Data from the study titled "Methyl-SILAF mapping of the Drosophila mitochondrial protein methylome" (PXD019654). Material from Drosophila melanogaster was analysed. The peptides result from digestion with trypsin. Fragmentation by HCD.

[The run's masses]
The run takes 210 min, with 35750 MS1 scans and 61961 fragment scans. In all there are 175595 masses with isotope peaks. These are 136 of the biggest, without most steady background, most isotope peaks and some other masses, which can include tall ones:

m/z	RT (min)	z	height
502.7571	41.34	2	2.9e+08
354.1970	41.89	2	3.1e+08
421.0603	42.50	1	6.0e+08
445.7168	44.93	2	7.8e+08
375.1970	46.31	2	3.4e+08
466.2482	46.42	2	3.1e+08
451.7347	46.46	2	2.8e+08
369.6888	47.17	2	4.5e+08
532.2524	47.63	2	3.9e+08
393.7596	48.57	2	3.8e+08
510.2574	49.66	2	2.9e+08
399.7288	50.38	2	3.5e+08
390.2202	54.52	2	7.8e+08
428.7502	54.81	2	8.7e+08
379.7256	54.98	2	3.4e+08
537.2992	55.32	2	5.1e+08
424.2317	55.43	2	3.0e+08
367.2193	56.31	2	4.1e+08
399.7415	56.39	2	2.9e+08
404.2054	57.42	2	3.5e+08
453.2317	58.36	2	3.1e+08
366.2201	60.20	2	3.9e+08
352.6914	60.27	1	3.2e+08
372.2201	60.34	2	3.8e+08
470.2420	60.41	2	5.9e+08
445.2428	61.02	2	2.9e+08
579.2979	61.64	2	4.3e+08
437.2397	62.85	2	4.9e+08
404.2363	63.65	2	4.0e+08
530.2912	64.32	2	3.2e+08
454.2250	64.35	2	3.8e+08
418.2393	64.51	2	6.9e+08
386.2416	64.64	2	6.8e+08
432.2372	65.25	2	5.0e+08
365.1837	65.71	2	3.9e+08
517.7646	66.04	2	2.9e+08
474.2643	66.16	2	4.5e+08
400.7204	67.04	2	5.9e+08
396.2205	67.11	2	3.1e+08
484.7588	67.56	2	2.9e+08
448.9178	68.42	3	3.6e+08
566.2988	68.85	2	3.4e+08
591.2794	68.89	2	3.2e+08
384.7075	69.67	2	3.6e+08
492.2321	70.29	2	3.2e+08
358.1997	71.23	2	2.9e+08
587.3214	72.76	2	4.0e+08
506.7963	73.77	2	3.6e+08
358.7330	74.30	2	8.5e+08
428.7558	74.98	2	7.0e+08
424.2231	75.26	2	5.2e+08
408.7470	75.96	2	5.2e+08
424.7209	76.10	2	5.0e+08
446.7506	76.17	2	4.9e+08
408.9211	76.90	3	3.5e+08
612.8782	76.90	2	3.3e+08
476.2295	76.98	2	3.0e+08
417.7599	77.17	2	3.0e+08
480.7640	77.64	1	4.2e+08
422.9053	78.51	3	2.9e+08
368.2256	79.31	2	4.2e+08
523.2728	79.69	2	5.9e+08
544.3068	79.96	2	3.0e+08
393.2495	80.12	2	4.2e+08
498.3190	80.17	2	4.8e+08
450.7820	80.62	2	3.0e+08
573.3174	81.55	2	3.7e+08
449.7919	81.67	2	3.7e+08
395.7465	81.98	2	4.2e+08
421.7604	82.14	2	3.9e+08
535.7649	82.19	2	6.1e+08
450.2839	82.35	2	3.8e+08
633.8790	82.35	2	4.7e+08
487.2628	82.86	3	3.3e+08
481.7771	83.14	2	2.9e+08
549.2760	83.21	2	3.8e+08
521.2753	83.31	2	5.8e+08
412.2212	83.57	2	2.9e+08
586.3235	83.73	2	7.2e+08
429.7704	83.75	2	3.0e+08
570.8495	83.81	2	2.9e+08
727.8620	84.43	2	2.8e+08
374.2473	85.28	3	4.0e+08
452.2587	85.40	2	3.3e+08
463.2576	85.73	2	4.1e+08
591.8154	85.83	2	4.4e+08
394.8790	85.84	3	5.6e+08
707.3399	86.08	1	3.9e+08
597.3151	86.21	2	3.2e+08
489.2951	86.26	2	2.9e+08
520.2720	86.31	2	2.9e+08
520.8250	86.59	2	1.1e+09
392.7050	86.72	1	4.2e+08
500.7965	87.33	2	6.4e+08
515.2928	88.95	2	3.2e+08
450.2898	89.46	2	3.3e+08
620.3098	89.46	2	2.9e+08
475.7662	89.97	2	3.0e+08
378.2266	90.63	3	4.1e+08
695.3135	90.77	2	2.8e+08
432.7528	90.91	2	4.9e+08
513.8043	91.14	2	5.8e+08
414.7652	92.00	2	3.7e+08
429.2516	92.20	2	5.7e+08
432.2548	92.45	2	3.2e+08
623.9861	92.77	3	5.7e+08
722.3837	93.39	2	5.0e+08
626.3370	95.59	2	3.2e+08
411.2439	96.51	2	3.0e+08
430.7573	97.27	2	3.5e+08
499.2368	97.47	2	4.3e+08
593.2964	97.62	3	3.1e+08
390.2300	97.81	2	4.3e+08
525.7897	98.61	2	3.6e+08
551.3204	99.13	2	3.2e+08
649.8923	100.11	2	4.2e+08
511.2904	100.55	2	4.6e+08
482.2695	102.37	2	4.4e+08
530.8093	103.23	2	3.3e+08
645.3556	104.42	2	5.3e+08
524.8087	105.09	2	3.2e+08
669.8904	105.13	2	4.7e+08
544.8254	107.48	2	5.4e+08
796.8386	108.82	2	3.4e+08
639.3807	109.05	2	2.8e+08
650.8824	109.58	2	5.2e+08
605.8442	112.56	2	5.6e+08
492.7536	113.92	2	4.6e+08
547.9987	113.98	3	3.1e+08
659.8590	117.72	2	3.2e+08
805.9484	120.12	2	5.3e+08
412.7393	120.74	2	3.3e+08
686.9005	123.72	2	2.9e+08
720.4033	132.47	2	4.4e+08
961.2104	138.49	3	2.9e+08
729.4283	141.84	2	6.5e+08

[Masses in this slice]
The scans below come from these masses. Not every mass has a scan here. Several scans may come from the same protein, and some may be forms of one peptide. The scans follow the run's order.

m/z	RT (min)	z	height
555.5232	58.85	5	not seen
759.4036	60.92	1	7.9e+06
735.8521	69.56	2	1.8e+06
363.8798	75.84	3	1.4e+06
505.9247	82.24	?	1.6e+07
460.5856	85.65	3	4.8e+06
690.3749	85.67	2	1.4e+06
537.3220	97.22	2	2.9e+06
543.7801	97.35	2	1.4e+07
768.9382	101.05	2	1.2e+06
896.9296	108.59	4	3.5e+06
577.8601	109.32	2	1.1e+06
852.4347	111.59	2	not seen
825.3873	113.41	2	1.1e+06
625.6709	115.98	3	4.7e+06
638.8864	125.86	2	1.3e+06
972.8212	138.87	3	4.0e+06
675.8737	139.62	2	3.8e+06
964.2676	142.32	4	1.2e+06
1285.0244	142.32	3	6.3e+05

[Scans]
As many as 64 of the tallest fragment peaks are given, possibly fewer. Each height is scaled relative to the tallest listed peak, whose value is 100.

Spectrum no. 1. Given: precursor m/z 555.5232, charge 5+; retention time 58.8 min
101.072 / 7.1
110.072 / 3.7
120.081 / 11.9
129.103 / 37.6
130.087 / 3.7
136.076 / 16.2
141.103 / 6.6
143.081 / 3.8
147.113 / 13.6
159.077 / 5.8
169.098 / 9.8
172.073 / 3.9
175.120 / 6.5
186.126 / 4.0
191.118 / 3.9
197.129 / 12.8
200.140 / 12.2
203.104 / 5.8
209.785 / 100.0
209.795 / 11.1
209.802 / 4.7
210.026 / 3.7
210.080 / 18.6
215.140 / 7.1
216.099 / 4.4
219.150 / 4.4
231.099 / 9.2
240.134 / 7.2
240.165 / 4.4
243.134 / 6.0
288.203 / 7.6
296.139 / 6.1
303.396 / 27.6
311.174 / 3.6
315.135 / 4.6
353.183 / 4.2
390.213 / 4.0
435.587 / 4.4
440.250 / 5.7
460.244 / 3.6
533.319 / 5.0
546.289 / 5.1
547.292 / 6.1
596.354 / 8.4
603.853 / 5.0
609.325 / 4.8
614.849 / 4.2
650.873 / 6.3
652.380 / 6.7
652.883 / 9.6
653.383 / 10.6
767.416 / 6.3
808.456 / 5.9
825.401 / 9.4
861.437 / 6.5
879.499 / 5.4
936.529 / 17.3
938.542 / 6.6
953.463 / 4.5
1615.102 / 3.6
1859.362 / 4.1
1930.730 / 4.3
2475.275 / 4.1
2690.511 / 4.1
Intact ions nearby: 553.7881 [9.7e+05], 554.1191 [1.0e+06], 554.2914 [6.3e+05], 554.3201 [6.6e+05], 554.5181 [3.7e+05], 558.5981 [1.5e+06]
Ion assignments: no ion series assigned
Plausible peptides: no confident match

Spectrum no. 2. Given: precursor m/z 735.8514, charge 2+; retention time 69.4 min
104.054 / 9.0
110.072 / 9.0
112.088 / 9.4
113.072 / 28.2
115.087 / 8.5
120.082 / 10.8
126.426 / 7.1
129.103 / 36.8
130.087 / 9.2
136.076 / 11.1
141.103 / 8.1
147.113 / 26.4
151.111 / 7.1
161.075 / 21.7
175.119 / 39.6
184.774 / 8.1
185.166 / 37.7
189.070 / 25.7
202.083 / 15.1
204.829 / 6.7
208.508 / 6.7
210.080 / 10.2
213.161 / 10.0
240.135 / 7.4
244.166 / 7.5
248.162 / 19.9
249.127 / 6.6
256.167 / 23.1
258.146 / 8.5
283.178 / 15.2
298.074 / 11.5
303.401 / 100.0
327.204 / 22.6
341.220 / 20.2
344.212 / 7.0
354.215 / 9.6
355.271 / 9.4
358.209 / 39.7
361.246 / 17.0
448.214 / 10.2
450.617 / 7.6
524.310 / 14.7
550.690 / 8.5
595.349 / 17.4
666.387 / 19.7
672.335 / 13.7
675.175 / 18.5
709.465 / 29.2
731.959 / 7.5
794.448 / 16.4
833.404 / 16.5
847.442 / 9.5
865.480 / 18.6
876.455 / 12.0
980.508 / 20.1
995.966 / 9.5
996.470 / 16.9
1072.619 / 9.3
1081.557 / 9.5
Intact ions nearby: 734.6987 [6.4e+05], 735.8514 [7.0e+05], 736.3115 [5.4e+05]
Ion assignments:
147.113 → y1
248.162 → y2
361.246 → y3
524.310 → y4
595.349 → y5
666.387 → y6
794.448 → y7
865.480 → y8
980.508 → y9
1081.557 → y10
189.070 → b2
129.103 → y1-18
130.087 → y1-17
161.075 → a2
104.054 → imm M
136.076 → imm Y
Plausible peptides:
- GMSNTDAQAAYITK (confident, 99%)
Source protein: Acyl-CoA binding protein 1, isoform A (Acbp1, Q9VLS4)

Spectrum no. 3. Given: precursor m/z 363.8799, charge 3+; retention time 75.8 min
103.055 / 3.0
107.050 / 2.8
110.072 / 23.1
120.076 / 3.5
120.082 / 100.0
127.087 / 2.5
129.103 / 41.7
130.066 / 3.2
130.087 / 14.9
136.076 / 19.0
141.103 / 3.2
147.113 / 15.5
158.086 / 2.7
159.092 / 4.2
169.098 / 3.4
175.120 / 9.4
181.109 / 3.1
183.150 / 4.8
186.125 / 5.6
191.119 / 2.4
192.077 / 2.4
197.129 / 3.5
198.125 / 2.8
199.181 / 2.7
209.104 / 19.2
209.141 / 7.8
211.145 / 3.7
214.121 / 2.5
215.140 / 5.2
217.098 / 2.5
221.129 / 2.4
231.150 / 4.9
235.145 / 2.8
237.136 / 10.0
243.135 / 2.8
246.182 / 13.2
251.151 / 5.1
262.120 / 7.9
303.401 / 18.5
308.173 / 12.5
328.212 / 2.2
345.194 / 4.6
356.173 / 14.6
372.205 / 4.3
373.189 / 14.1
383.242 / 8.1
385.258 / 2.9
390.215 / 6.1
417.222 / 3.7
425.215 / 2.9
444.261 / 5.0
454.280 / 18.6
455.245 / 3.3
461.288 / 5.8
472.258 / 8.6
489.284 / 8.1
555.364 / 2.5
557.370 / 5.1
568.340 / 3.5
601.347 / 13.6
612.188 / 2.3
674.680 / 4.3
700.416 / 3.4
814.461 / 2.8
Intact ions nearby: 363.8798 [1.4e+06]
Ion assignments:
147.113 → y1
246.182 → y2
383.242 → y3
454.280 → y4
601.347 → y5
700.416 → y6
814.461 → y7
390.215 → b3
489.284 → b4
472.258 → b8^2+
129.103 → y1-18
130.087 → y1-17
372.205 → b3-18
373.189 → b3-17
345.194 → b6-18^2+
461.288 → a4
181.109 → internal AH-28
186.125 → internal NV-28
209.104 → internal AH
209.141 → internal HV-28
214.121 → internal NV
237.136 → internal HV
262.120 → internal FN
308.173 → internal AHV
356.173 → internal FAH
455.245 → internal VFAH
110.072 → imm H
120.082 → imm F
Plausible peptides:
- KFNVFAHVK (confident, 99%)
Source protein: Uncharacterized protein, isoform D (anon-WO0242455.53, A1Z7S4)

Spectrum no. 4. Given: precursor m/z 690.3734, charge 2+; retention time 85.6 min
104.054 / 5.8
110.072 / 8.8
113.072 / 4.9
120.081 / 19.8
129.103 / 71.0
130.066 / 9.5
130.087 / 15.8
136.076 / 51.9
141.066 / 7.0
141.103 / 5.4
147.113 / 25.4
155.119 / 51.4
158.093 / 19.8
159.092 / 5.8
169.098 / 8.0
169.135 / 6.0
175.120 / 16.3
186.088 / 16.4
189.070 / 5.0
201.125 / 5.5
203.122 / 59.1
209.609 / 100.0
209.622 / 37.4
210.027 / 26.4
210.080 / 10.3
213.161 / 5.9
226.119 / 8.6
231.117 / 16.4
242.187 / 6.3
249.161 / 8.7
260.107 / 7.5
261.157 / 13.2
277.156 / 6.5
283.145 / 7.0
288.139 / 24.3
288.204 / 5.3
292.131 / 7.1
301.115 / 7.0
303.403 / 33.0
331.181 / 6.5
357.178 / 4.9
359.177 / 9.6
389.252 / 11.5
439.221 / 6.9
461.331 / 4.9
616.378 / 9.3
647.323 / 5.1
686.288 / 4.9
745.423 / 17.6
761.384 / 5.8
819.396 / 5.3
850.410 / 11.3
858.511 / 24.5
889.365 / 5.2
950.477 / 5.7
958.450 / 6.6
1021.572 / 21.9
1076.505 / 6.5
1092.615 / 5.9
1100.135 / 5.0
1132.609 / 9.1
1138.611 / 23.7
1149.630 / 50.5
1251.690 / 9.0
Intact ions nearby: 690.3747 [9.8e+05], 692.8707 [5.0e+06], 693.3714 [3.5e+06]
Ion assignments:
147.113 → y1
261.157 → y2
389.252 → y3
616.378 → y5
745.423 → y6
858.511 → y7
1021.572 → y8
1092.615 → y9
1149.630 → y10
231.117 → b2
288.139 → b3
359.177 → b4
129.103 → y1-18
130.087 → y1-17
1132.609 → y10-17
203.122 → a2
331.181 → a4
260.107 → internal MGA
292.131 → internal GAY
357.178 → internal LEN
104.054 → imm M
136.076 → imm Y
Plausible peptides:
- VMGAYLENLKNK (confident, 99%)
Source protein: Enoyl-CoA delta isomerase 1, mitochondrial (Dmel\CG4594, Q9VL67)

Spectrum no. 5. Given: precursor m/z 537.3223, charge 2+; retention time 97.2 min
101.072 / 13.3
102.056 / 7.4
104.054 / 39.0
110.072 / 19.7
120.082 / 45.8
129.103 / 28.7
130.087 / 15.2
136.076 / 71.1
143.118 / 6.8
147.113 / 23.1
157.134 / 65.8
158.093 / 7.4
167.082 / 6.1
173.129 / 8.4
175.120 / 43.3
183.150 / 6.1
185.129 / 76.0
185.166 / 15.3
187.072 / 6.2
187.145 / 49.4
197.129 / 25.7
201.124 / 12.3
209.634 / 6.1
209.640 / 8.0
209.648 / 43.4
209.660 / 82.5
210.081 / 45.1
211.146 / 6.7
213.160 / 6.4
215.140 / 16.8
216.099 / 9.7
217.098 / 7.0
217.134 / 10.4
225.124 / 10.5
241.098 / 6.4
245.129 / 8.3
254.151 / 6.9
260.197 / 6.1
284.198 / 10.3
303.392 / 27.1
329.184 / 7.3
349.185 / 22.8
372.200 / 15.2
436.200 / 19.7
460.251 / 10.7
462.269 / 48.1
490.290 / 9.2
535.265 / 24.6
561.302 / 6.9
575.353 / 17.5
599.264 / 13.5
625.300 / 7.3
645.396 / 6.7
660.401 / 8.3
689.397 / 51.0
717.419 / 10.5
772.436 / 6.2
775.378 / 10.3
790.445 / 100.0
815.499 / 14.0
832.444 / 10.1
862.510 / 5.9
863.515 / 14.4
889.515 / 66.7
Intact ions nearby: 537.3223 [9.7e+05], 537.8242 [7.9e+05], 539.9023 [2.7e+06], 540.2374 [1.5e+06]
Ion assignments:
175.120 → y1
349.185 → y3
462.269 → y4
575.353 → y5
689.397 → y6
790.445 → y7
889.515 → y8
185.129 → b2
284.198 → b3
158.093 → y1-17
772.436 → y7-18
157.134 → a2
329.184 → internal TNL
Plausible peptides:
- ALVTNLISSR (confident, 99%)
Source protein: DEAD box protein 21E2 (Dbp21E2, Q9VPT3)

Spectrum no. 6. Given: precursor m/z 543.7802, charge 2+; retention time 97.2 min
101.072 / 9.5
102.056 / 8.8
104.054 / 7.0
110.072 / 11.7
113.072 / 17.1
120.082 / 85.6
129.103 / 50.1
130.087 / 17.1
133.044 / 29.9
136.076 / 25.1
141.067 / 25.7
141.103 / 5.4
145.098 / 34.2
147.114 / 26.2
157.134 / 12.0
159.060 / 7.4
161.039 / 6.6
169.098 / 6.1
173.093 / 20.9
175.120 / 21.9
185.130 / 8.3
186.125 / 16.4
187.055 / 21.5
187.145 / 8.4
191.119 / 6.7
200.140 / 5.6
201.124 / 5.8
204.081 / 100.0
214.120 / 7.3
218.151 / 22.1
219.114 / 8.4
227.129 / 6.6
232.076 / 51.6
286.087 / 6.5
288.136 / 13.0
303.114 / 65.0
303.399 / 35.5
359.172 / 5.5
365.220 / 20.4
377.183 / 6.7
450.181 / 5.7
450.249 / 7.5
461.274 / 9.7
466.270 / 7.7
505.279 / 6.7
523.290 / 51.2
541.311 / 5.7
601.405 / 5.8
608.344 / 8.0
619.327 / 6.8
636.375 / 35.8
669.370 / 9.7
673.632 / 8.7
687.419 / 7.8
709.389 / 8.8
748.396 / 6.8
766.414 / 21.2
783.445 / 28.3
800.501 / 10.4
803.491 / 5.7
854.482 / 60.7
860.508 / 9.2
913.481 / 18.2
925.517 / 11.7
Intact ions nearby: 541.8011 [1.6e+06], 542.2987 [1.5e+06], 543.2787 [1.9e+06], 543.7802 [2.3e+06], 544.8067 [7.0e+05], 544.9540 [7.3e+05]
Ion assignments:
147.114 → y1
218.151 → y2
365.220 → y3
466.270 → y4
523.290 → y5
636.375 → y6
783.445 → y7
854.482 → y8
925.517 → y9
232.076 → b2
303.114 → b3
450.181 → b4
129.103 → y1-18
130.087 → y1-17
200.140 → y2-18
201.124 → y2-17
505.279 → y5-18
766.414 → y7-17
133.044 → a1
204.081 → a2
191.119 → internal AF-28
219.114 → internal AF
377.183 → internal GTFA
120.082 → imm F
Plausible peptides:
- C(cam)AAFIGTFAK at M+1 (confident, 99%)
Source protein: Enoyl-CoA delta isomerase 1, mitochondrial (Dmel\CG4594, Q9VL67)

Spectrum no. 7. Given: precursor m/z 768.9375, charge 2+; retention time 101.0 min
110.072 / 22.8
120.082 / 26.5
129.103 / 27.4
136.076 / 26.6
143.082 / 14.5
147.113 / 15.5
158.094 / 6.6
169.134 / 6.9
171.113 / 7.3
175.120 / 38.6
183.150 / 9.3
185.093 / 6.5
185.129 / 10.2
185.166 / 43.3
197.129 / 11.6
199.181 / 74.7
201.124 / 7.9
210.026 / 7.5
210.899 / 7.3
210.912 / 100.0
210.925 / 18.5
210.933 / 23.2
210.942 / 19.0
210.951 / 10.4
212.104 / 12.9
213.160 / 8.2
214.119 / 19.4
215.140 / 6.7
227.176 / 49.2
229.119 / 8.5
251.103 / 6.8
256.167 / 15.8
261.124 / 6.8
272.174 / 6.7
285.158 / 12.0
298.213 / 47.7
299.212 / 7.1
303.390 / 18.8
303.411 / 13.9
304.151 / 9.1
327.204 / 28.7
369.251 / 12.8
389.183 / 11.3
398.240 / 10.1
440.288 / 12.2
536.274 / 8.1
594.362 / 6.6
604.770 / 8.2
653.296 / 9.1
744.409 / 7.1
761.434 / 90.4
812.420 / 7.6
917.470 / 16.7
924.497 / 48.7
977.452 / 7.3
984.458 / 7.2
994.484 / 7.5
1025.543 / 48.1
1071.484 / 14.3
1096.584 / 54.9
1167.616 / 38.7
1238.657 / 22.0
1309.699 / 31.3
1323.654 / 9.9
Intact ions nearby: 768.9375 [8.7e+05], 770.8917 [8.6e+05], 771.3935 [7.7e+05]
Ion assignments:
175.120 → y1
761.434 → y6
924.497 → y7
1025.543 → y8
1096.584 → y9
1167.616 → y10
1238.657 → y11
1309.699 → y12
227.176 → b2
298.213 → b3
369.251 → b4
440.288 → b5
158.094 → y1-17
744.409 → y6-17
594.362 → b7-18
199.181 → a2
143.082 → internal AA
185.129 → internal IA
214.119 → internal AAA
256.167 → internal IAA
261.124 → internal YP
285.158 → internal AAAA
327.204 → internal QVV
389.183 → internal PYQ
136.076 → imm Y
Plausible peptides:
- LIAAAATYPYQVVR at M+1 (confident, 99%)
Source protein: Uncharacterized protein, isoform D (anon-WO0242455.53, A1Z7S4)

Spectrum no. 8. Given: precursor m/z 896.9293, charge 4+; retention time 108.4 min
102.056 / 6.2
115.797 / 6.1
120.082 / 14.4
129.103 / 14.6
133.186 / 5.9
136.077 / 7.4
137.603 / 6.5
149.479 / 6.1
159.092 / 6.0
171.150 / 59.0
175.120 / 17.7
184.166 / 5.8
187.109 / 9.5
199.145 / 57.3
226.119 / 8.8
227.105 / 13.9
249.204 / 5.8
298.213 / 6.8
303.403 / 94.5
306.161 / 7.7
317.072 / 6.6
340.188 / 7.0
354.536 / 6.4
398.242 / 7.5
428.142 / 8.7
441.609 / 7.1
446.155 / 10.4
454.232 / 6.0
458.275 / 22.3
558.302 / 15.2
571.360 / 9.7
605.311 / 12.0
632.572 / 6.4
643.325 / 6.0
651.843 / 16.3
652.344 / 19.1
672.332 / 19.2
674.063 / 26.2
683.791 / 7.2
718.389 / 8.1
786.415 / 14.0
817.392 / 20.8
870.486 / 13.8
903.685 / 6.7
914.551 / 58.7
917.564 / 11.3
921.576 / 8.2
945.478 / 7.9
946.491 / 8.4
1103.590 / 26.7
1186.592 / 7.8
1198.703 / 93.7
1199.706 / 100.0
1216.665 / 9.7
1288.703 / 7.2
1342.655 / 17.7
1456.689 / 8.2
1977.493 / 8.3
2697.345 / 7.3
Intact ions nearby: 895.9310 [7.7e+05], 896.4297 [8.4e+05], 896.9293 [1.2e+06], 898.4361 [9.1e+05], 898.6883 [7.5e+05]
Ion assignments: no ion series assigned
Plausible peptides: no reliable match

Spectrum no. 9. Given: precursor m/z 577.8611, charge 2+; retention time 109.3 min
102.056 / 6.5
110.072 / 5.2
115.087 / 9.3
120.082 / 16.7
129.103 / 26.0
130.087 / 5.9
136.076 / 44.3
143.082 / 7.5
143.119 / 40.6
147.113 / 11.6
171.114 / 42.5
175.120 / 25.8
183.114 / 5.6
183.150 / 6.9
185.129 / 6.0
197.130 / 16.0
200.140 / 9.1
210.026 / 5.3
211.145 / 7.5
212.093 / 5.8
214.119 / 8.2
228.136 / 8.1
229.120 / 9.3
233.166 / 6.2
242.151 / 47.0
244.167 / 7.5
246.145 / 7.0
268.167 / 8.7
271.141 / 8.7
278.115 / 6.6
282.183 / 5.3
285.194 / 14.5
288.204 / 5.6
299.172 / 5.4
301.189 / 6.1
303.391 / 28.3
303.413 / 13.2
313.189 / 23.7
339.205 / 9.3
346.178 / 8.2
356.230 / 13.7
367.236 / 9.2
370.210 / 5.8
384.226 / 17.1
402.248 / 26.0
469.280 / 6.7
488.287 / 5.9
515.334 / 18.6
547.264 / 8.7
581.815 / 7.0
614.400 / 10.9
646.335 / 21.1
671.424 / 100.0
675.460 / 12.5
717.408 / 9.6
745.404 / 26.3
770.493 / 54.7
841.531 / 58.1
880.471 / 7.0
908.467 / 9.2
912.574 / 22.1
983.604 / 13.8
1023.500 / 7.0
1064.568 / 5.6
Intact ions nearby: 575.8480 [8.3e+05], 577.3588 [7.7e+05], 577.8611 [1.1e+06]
Ion assignments:
175.120 → y1
402.248 → y4
515.334 → y5
614.400 → y6
671.424 → y7
770.493 → y8
841.531 → y9
912.574 → y10
983.604 → y11
171.114 → b2
242.151 → b3
313.189 → b4
384.226 → b5
143.119 → a2
285.194 → a4
356.230 → a5
115.087 → internal AA-28
143.082 → internal AA
185.129 → internal LA
214.119 → internal AAA
228.136 → internal AVG
299.172 → internal AAVG
Plausible peptides:
- GLAAAVGVLGVAR at M+1 (confident, 99%)
Source protein: GEO09656p1 (Dmel\CG31360, Q8MZ28)

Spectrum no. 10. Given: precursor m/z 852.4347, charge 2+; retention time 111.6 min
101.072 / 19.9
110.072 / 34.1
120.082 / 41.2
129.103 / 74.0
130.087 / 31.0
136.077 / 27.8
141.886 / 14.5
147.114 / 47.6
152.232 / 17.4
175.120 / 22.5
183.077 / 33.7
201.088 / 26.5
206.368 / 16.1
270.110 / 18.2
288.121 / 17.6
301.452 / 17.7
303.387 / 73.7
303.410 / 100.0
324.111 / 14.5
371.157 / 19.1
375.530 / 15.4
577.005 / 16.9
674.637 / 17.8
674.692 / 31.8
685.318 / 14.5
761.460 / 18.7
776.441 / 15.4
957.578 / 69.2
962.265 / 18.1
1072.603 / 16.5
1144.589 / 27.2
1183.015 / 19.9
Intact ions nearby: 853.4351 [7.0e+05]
Ion assignments:
147.114 → y1
761.460 → y6
957.578 → y8
1072.603 → y9
201.088 → b2
288.121 → b3
129.103 → y1-18
130.087 → y1-17
183.077 → b2-18
270.110 → b3-18
371.157 → b4-18
101.072 → imm Q
Plausible peptides:
- (ac)-SASTDQDPVELMLKK (probable, 90%)
Source protein: Uncharacterized protein, isoform A (Dmel\CG44194, A0A0B4KFX0)

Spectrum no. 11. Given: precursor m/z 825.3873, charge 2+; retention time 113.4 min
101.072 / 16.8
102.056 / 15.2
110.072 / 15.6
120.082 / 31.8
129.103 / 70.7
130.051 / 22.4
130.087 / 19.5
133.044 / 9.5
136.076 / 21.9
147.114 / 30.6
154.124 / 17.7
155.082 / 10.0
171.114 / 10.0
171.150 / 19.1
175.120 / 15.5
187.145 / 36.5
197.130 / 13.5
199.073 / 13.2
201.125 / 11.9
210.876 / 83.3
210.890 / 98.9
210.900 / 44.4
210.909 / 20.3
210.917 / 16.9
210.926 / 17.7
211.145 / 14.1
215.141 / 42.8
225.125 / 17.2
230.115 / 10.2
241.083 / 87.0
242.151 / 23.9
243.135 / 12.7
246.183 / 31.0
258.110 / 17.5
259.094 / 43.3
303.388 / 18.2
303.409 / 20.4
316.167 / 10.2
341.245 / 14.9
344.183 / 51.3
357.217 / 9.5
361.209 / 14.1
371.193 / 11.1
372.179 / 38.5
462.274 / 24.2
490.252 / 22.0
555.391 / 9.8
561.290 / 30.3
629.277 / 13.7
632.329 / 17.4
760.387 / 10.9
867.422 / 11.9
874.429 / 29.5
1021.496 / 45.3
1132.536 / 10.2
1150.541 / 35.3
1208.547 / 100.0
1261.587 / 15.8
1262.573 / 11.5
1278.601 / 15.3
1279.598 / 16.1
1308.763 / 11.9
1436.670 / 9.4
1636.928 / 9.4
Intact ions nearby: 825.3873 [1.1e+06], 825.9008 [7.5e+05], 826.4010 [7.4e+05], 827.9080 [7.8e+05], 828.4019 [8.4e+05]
Ion assignments:
147.114 → y1
246.183 → y2
361.209 → y3
490.252 → y4
561.290 → y5
632.329 → y6
760.387 → y7
874.429 → y8
1021.496 → y9
1150.541 → y10
1278.601 → y11
130.051 → b1
259.094 → b2
372.179 → b3
629.277 → b5
129.103 → y1-18
130.087 → y1-17
1132.536 → y10-18
1261.587 → y11-17
241.083 → b2-18
102.056 → a1
344.183 → a3
371.193 → internal ELQ
101.072 → imm Q
120.082 → imm F
1279.598 → y11 iso1
Plausible peptides:
- (ac)-SELQEFNQAAEDVK (confident, 99%)
Source protein: Acyl-CoA binding protein 1, isoform A (Acbp1, Q9VLS4)

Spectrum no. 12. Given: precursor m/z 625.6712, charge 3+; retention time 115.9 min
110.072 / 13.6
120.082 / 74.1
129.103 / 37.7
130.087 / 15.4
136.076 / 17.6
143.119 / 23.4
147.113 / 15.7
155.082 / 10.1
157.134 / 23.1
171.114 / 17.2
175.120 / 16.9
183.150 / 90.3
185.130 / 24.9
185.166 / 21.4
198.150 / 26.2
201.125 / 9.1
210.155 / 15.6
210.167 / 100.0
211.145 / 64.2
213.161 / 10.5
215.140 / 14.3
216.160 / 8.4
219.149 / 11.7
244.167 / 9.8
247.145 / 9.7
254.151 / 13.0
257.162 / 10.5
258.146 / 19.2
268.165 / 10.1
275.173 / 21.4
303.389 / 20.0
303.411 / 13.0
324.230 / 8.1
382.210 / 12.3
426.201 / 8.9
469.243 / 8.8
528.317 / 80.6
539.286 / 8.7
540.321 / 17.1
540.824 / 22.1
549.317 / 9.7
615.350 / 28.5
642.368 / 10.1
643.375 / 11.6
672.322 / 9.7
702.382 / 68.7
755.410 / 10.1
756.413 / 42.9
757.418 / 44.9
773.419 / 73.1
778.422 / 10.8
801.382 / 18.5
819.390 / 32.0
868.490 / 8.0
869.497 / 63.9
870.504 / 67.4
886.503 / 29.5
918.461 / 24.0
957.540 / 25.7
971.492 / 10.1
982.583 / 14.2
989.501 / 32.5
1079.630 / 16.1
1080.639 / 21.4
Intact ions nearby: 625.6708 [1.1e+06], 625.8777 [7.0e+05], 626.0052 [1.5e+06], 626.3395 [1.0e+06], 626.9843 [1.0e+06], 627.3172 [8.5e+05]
Ion assignments:
147.113 → y1
275.173 → y2
528.317 → y5
615.350 → y6
702.382 → y7
773.419 → y8
886.503 → y9
957.540 → y10
258.146 → b2
672.322 → b6
819.390 → b7
918.461 → b8
989.501 → b9
129.103 → y1-18
130.087 → y1-17
257.162 → y2-18
755.410 → y8-18
868.490 → y9-18
539.286 → b5-18
801.382 → b7-18
971.492 → b9-18
254.151 → internal PGV
382.210 → internal PGVQ
120.082 → imm F
Plausible peptides:
- EKDIADFVALASSPGVQK (confident, 99%)
Source protein: Enoyl-CoA delta isomerase 1, mitochondrial (Dmel\CG4594, Q9VL67)

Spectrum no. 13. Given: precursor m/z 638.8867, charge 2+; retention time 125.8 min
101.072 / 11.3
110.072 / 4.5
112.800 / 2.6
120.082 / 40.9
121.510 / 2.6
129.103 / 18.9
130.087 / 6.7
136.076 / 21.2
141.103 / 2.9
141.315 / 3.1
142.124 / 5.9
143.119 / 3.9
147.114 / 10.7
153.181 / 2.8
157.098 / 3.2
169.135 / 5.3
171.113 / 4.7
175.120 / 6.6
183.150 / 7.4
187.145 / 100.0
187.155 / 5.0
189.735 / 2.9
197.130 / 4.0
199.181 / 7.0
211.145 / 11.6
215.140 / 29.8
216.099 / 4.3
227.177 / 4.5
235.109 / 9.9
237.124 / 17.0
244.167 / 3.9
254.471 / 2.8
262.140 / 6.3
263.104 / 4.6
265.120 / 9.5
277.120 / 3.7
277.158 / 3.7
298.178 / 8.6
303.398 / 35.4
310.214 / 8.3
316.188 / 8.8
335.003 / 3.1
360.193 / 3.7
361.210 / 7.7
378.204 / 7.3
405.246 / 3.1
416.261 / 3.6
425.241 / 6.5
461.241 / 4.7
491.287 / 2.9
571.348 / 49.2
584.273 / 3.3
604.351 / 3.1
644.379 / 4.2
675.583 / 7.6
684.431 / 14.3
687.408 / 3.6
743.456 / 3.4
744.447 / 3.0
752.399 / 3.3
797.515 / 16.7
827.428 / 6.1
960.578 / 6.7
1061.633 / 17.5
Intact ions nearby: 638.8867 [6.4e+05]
Ion assignments:
147.114 → y1
262.140 → y2
361.210 → y3
571.348 → y5
684.431 → y6
797.515 → y7
960.578 → y8
1061.633 → y9
215.140 → b2
316.188 → b3
129.103 → y1-18
130.087 → y1-17
197.130 → b2-18
298.178 → b3-18
461.241 → b4-18
687.408 → b6-18
187.145 → a2
183.150 → internal LP-28
199.181 → internal LL-28
211.145 → internal LP
227.177 → internal LL
237.124 → internal TY-28
265.120 → internal TY
277.158 → internal YL
310.214 → internal PIV
360.193 → internal ITY-18
378.204 → internal ITY
425.241 → internal PIVD
491.287 → internal ITYL
136.076 → imm Y
Plausible peptides:
- TITYLLPIVDK at M+1 (confident, 99%)
Source protein: DEAD box protein 21E2 (Dbp21E2, Q9VPT3)

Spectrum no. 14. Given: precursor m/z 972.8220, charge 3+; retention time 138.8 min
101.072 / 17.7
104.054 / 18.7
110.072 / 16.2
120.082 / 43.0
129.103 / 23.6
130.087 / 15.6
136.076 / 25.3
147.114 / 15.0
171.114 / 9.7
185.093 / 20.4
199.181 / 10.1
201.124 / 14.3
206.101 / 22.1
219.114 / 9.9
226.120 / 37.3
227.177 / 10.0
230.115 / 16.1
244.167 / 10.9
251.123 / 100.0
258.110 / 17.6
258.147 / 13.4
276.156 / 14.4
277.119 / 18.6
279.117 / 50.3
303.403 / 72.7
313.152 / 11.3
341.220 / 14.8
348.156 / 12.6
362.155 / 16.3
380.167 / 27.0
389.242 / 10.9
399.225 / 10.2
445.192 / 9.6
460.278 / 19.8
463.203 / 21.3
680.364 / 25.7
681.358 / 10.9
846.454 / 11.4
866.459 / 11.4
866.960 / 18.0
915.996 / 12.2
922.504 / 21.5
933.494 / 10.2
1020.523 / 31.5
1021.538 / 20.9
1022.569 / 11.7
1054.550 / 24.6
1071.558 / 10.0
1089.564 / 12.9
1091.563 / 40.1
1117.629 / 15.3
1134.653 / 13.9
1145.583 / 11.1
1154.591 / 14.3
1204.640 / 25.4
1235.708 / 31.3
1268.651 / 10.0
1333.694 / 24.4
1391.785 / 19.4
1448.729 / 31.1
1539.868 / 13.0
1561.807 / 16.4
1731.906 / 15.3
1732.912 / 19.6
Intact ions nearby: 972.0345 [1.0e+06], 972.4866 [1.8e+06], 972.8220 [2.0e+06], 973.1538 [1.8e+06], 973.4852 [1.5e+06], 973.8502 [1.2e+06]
Ion assignments:
147.114 → y1
276.156 → y2
389.242 → y3
460.278 → y4
846.454 → y7
933.494 → y8
1020.523 → y9
1091.563 → y10
1204.640 → y11
1333.694 → y12
1448.729 → y13
1561.807 → y14
1731.906 → y16
866.459 → y16^2+
915.996 → y17^2+
1089.564 → y20^2+
1268.651 → y23^2+
279.117 → b2
380.167 → b3
129.103 → y1-18
130.087 → y1-17
258.147 → y2-18
1145.583 → y21-17^2+
362.155 → b3-18
463.203 → b4-18
251.123 → a2
171.114 → internal GL
199.181 → internal LI-28
219.114 → internal AF
227.177 → internal LI
230.115 → internal TQ
258.110 → internal QE
277.119 → internal FE
348.156 → internal EAF
399.225 → internal EVGL
101.072 → imm Q
104.054 → imm M
120.082 → imm F
866.960 → y16^2+ iso1
1732.912 → y16 iso1
Plausible peptides:
- MFTTQEAFEVGLIDEIASSKEEALEK at M+1 (confident, 99%)
Source protein: Enoyl-CoA delta isomerase 1, mitochondrial (Dmel\CG4594, Q9VL67)

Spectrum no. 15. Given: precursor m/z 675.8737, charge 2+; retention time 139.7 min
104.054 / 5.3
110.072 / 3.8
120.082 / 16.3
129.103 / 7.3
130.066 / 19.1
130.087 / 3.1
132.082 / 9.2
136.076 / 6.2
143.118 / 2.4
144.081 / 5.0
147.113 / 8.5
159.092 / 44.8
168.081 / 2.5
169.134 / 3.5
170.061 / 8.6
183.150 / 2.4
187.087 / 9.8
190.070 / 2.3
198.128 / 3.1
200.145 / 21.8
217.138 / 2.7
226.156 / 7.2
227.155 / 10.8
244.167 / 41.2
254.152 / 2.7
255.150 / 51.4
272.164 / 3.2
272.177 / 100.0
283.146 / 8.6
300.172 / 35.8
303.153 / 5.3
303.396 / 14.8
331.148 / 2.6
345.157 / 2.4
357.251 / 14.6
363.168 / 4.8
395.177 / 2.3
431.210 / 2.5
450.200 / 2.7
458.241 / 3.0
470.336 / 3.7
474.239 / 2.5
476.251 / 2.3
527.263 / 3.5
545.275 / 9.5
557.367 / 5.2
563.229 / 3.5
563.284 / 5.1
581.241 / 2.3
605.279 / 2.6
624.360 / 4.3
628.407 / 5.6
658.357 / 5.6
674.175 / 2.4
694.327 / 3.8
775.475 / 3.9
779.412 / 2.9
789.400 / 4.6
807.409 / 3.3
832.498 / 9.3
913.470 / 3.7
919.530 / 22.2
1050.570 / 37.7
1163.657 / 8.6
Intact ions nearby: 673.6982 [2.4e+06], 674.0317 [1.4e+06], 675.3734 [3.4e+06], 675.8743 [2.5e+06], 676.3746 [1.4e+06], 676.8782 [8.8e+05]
Ion assignments:
147.113 → y1
244.167 → y2
357.251 → y3
470.336 → y4
557.367 → y5
628.407 → y6
775.475 → y7
832.498 → y8
919.530 → y9
1050.570 → y10
1163.657 → y11
300.172 → b2
431.210 → b3
129.103 → y1-18
130.087 → y1-17
226.156 → y2-18
272.177 → a2
254.152 → internal ASI-18
272.164 → internal ASI
363.168 → internal SGFA
104.054 → imm M
120.082 → imm F
159.092 → imm W
Plausible peptides:
- WLMSGFASILPK at M+1 (confident, 99%)
Source protein: Enoyl-CoA delta isomerase 1, mitochondrial (Dmel\CG4594, Q9VL67)

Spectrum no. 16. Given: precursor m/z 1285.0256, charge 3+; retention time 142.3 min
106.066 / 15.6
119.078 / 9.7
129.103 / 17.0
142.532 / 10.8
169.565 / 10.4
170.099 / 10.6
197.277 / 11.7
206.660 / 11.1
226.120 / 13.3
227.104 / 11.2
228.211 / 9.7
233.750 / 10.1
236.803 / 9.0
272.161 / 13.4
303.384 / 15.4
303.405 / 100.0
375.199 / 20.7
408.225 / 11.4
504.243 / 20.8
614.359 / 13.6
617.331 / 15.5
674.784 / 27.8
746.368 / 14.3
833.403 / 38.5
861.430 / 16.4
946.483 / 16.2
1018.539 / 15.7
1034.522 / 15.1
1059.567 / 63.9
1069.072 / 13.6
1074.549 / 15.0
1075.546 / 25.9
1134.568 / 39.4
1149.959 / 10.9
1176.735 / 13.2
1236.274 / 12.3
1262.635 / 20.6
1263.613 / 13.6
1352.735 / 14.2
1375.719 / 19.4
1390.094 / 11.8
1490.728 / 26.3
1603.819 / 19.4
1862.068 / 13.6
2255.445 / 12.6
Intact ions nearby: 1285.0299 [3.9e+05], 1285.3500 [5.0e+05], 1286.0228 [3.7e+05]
Ion assignments:
375.199 → y3
504.243 → y4
617.331 → y5
746.368 → y6
833.403 → y7
946.483 → y8
1134.568 → y10
1262.635 → y11
1375.719 → y12
1490.728 → y13
1603.819 → y14
272.161 → b3
1059.567 → b10
1352.735 → b13
129.103 → y1-18
408.225 → internal PPVN
Plausible peptides:
- TGIATLTMNRPPVNSQNVQLLLDLQTSISEIENNK at M+1 (possible, 60%)
- TGIATLTMNRPPVNSQN(deam)VQLLLDLQTSISEIENNK (unlikely, 15%)
- TGIATLTMNRPPVN(deam)SQNVQLLLDLQTSISEIENNK (unlikely, 10%)
Source protein: Enoyl-CoA delta isomerase 1, mitochondrial (Dmel\CG4594, Q9VL67), if the peptide is right

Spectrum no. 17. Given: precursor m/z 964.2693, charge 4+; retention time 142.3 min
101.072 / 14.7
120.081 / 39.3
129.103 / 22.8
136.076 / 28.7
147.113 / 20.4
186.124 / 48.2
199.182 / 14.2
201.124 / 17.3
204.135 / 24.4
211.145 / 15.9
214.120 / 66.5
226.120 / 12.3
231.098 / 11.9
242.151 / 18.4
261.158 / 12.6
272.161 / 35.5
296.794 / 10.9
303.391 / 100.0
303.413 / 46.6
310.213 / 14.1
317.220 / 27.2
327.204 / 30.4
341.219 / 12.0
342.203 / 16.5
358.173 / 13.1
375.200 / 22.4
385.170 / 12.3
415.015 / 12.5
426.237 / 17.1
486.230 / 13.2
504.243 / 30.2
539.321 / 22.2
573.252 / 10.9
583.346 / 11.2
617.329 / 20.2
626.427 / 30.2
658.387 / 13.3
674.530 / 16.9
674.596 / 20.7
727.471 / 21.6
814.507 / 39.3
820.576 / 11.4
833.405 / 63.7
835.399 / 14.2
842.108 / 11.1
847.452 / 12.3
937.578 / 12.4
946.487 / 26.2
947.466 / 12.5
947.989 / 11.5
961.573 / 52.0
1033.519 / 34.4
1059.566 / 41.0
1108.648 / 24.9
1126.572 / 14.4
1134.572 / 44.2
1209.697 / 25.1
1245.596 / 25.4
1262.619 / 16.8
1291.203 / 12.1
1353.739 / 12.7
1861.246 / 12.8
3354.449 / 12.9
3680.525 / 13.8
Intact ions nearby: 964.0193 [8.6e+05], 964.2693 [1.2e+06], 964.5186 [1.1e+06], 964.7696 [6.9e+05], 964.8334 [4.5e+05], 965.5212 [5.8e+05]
Ion assignments:
147.113 → y1
261.158 → y2
375.200 → y3
504.243 → y4
617.329 → y5
833.405 → y7
946.487 → y8
1033.519 → y9
1134.572 → y10
1262.619 → y11
272.161 → b3
1059.566 → b10
947.989 → b18^2+
129.103 → y1-18
358.173 → y3-17
486.230 → y4-18
1245.596 → y11-17
426.237 → b5-18
539.321 → b6-18
242.151 → internal GIA
341.219 → internal VQL
342.203 → internal LLD
101.072 → imm Q
Plausible peptides:
- TGIATLTMNRPPVNSQNVQLLLDLQTSISEIENNK at M+2 (probable, 85%)
Source protein: Enoyl-CoA delta isomerase 1, mitochondrial (Dmel\CG4594, Q9VL67)

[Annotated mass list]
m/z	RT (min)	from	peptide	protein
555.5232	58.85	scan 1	unassigned	-
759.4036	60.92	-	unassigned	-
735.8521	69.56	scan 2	GMSNTDAQAAYITK	Acbp1
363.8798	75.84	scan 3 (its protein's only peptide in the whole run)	KFNVFAHVK	Uncharacterized protein, isoform D (A1Z7S4) (rests on one peptide)
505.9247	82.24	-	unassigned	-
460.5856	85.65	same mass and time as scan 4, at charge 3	VMGAYLENLKNK	Enoyl-CoA delta isomerase 1, mitochondrial (Q9VL67)
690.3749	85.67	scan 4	VMGAYLENLKNK	Enoyl-CoA delta isomerase 1, mitochondrial (Q9VL67)
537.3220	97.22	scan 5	ALVTNLISSR	Dbp21E2
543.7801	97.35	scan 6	C(cam)AAFIGTFAK at M+1	Enoyl-CoA delta isomerase 1, mitochondrial (Q9VL67)
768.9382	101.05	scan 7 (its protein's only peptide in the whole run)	LIAAAATYPYQVVR at M+1	Uncharacterized protein, isoform D (A1Z7S4) (rests on one peptide)
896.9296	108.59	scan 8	unassigned	-
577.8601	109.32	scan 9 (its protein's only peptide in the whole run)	GLAAAVGVLGVAR at M+1	GEO09656p1 (Q8MZ28) (rests on one peptide)
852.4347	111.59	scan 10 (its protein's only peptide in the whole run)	(ac)-SASTDQDPVELMLKK	Uncharacterized protein, isoform A (A0A0B4KFX0) (rests on one peptide)
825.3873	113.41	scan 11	(ac)-SELQEFNQAAEDVK	Acbp1
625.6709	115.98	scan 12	EKDIADFVALASSPGVQK	Enoyl-CoA delta isomerase 1, mitochondrial (Q9VL67)
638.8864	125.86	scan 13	TITYLLPIVDK at M+1	Dbp21E2
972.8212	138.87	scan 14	MFTTQEAFEVGLIDEIASSKEEALEK at M+1	Enoyl-CoA delta isomerase 1, mitochondrial (Q9VL67)
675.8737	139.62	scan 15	WLMSGFASILPK at M+1	Enoyl-CoA delta isomerase 1, mitochondrial (Q9VL67)
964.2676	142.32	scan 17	TGIATLTMNRPPVNSQNVQLLLDLQTSISEIENNK at M+2	Enoyl-CoA delta isomerase 1, mitochondrial (Q9VL67)
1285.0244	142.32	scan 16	TGIATLTMNRPPVNSQNVQLLLDLQTSISEIENNK at M+1 (uncertain)	Enoyl-CoA delta isomerase 1, mitochondrial (Q9VL67), if the peptide is right

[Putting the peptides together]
- Scans 2 and 11: 2 peptides of Acyl-CoA binding protein 1, isoform A (Acbp1, Q9VLS4). These scans cover residues 2-15 and 65-78 of its 90 residues.
- Scans 3 and 7: 2 peptides of Uncharacterized protein, isoform D (anon-WO0242455.53, A1Z7S4). These scans cover residues 14-22 and 235-248 of its 322 residues.
- Scans 4, 6, 12, 14, 15 and 17: 6 peptides of Enoyl-CoA delta isomerase 1, mitochondrial (Dmel\CG4594, Q9VL67). These scans cover residues 34-68, 164-175, 187-222 and 248-277 of its 280 residues. Scan 16 may belong here too.
- Scans 5 and 13: 2 peptides of DEAD box protein 21E2 (Dbp21E2, Q9VPT3). These scans cover residues 160-170 and 466-475 of its 536 residues.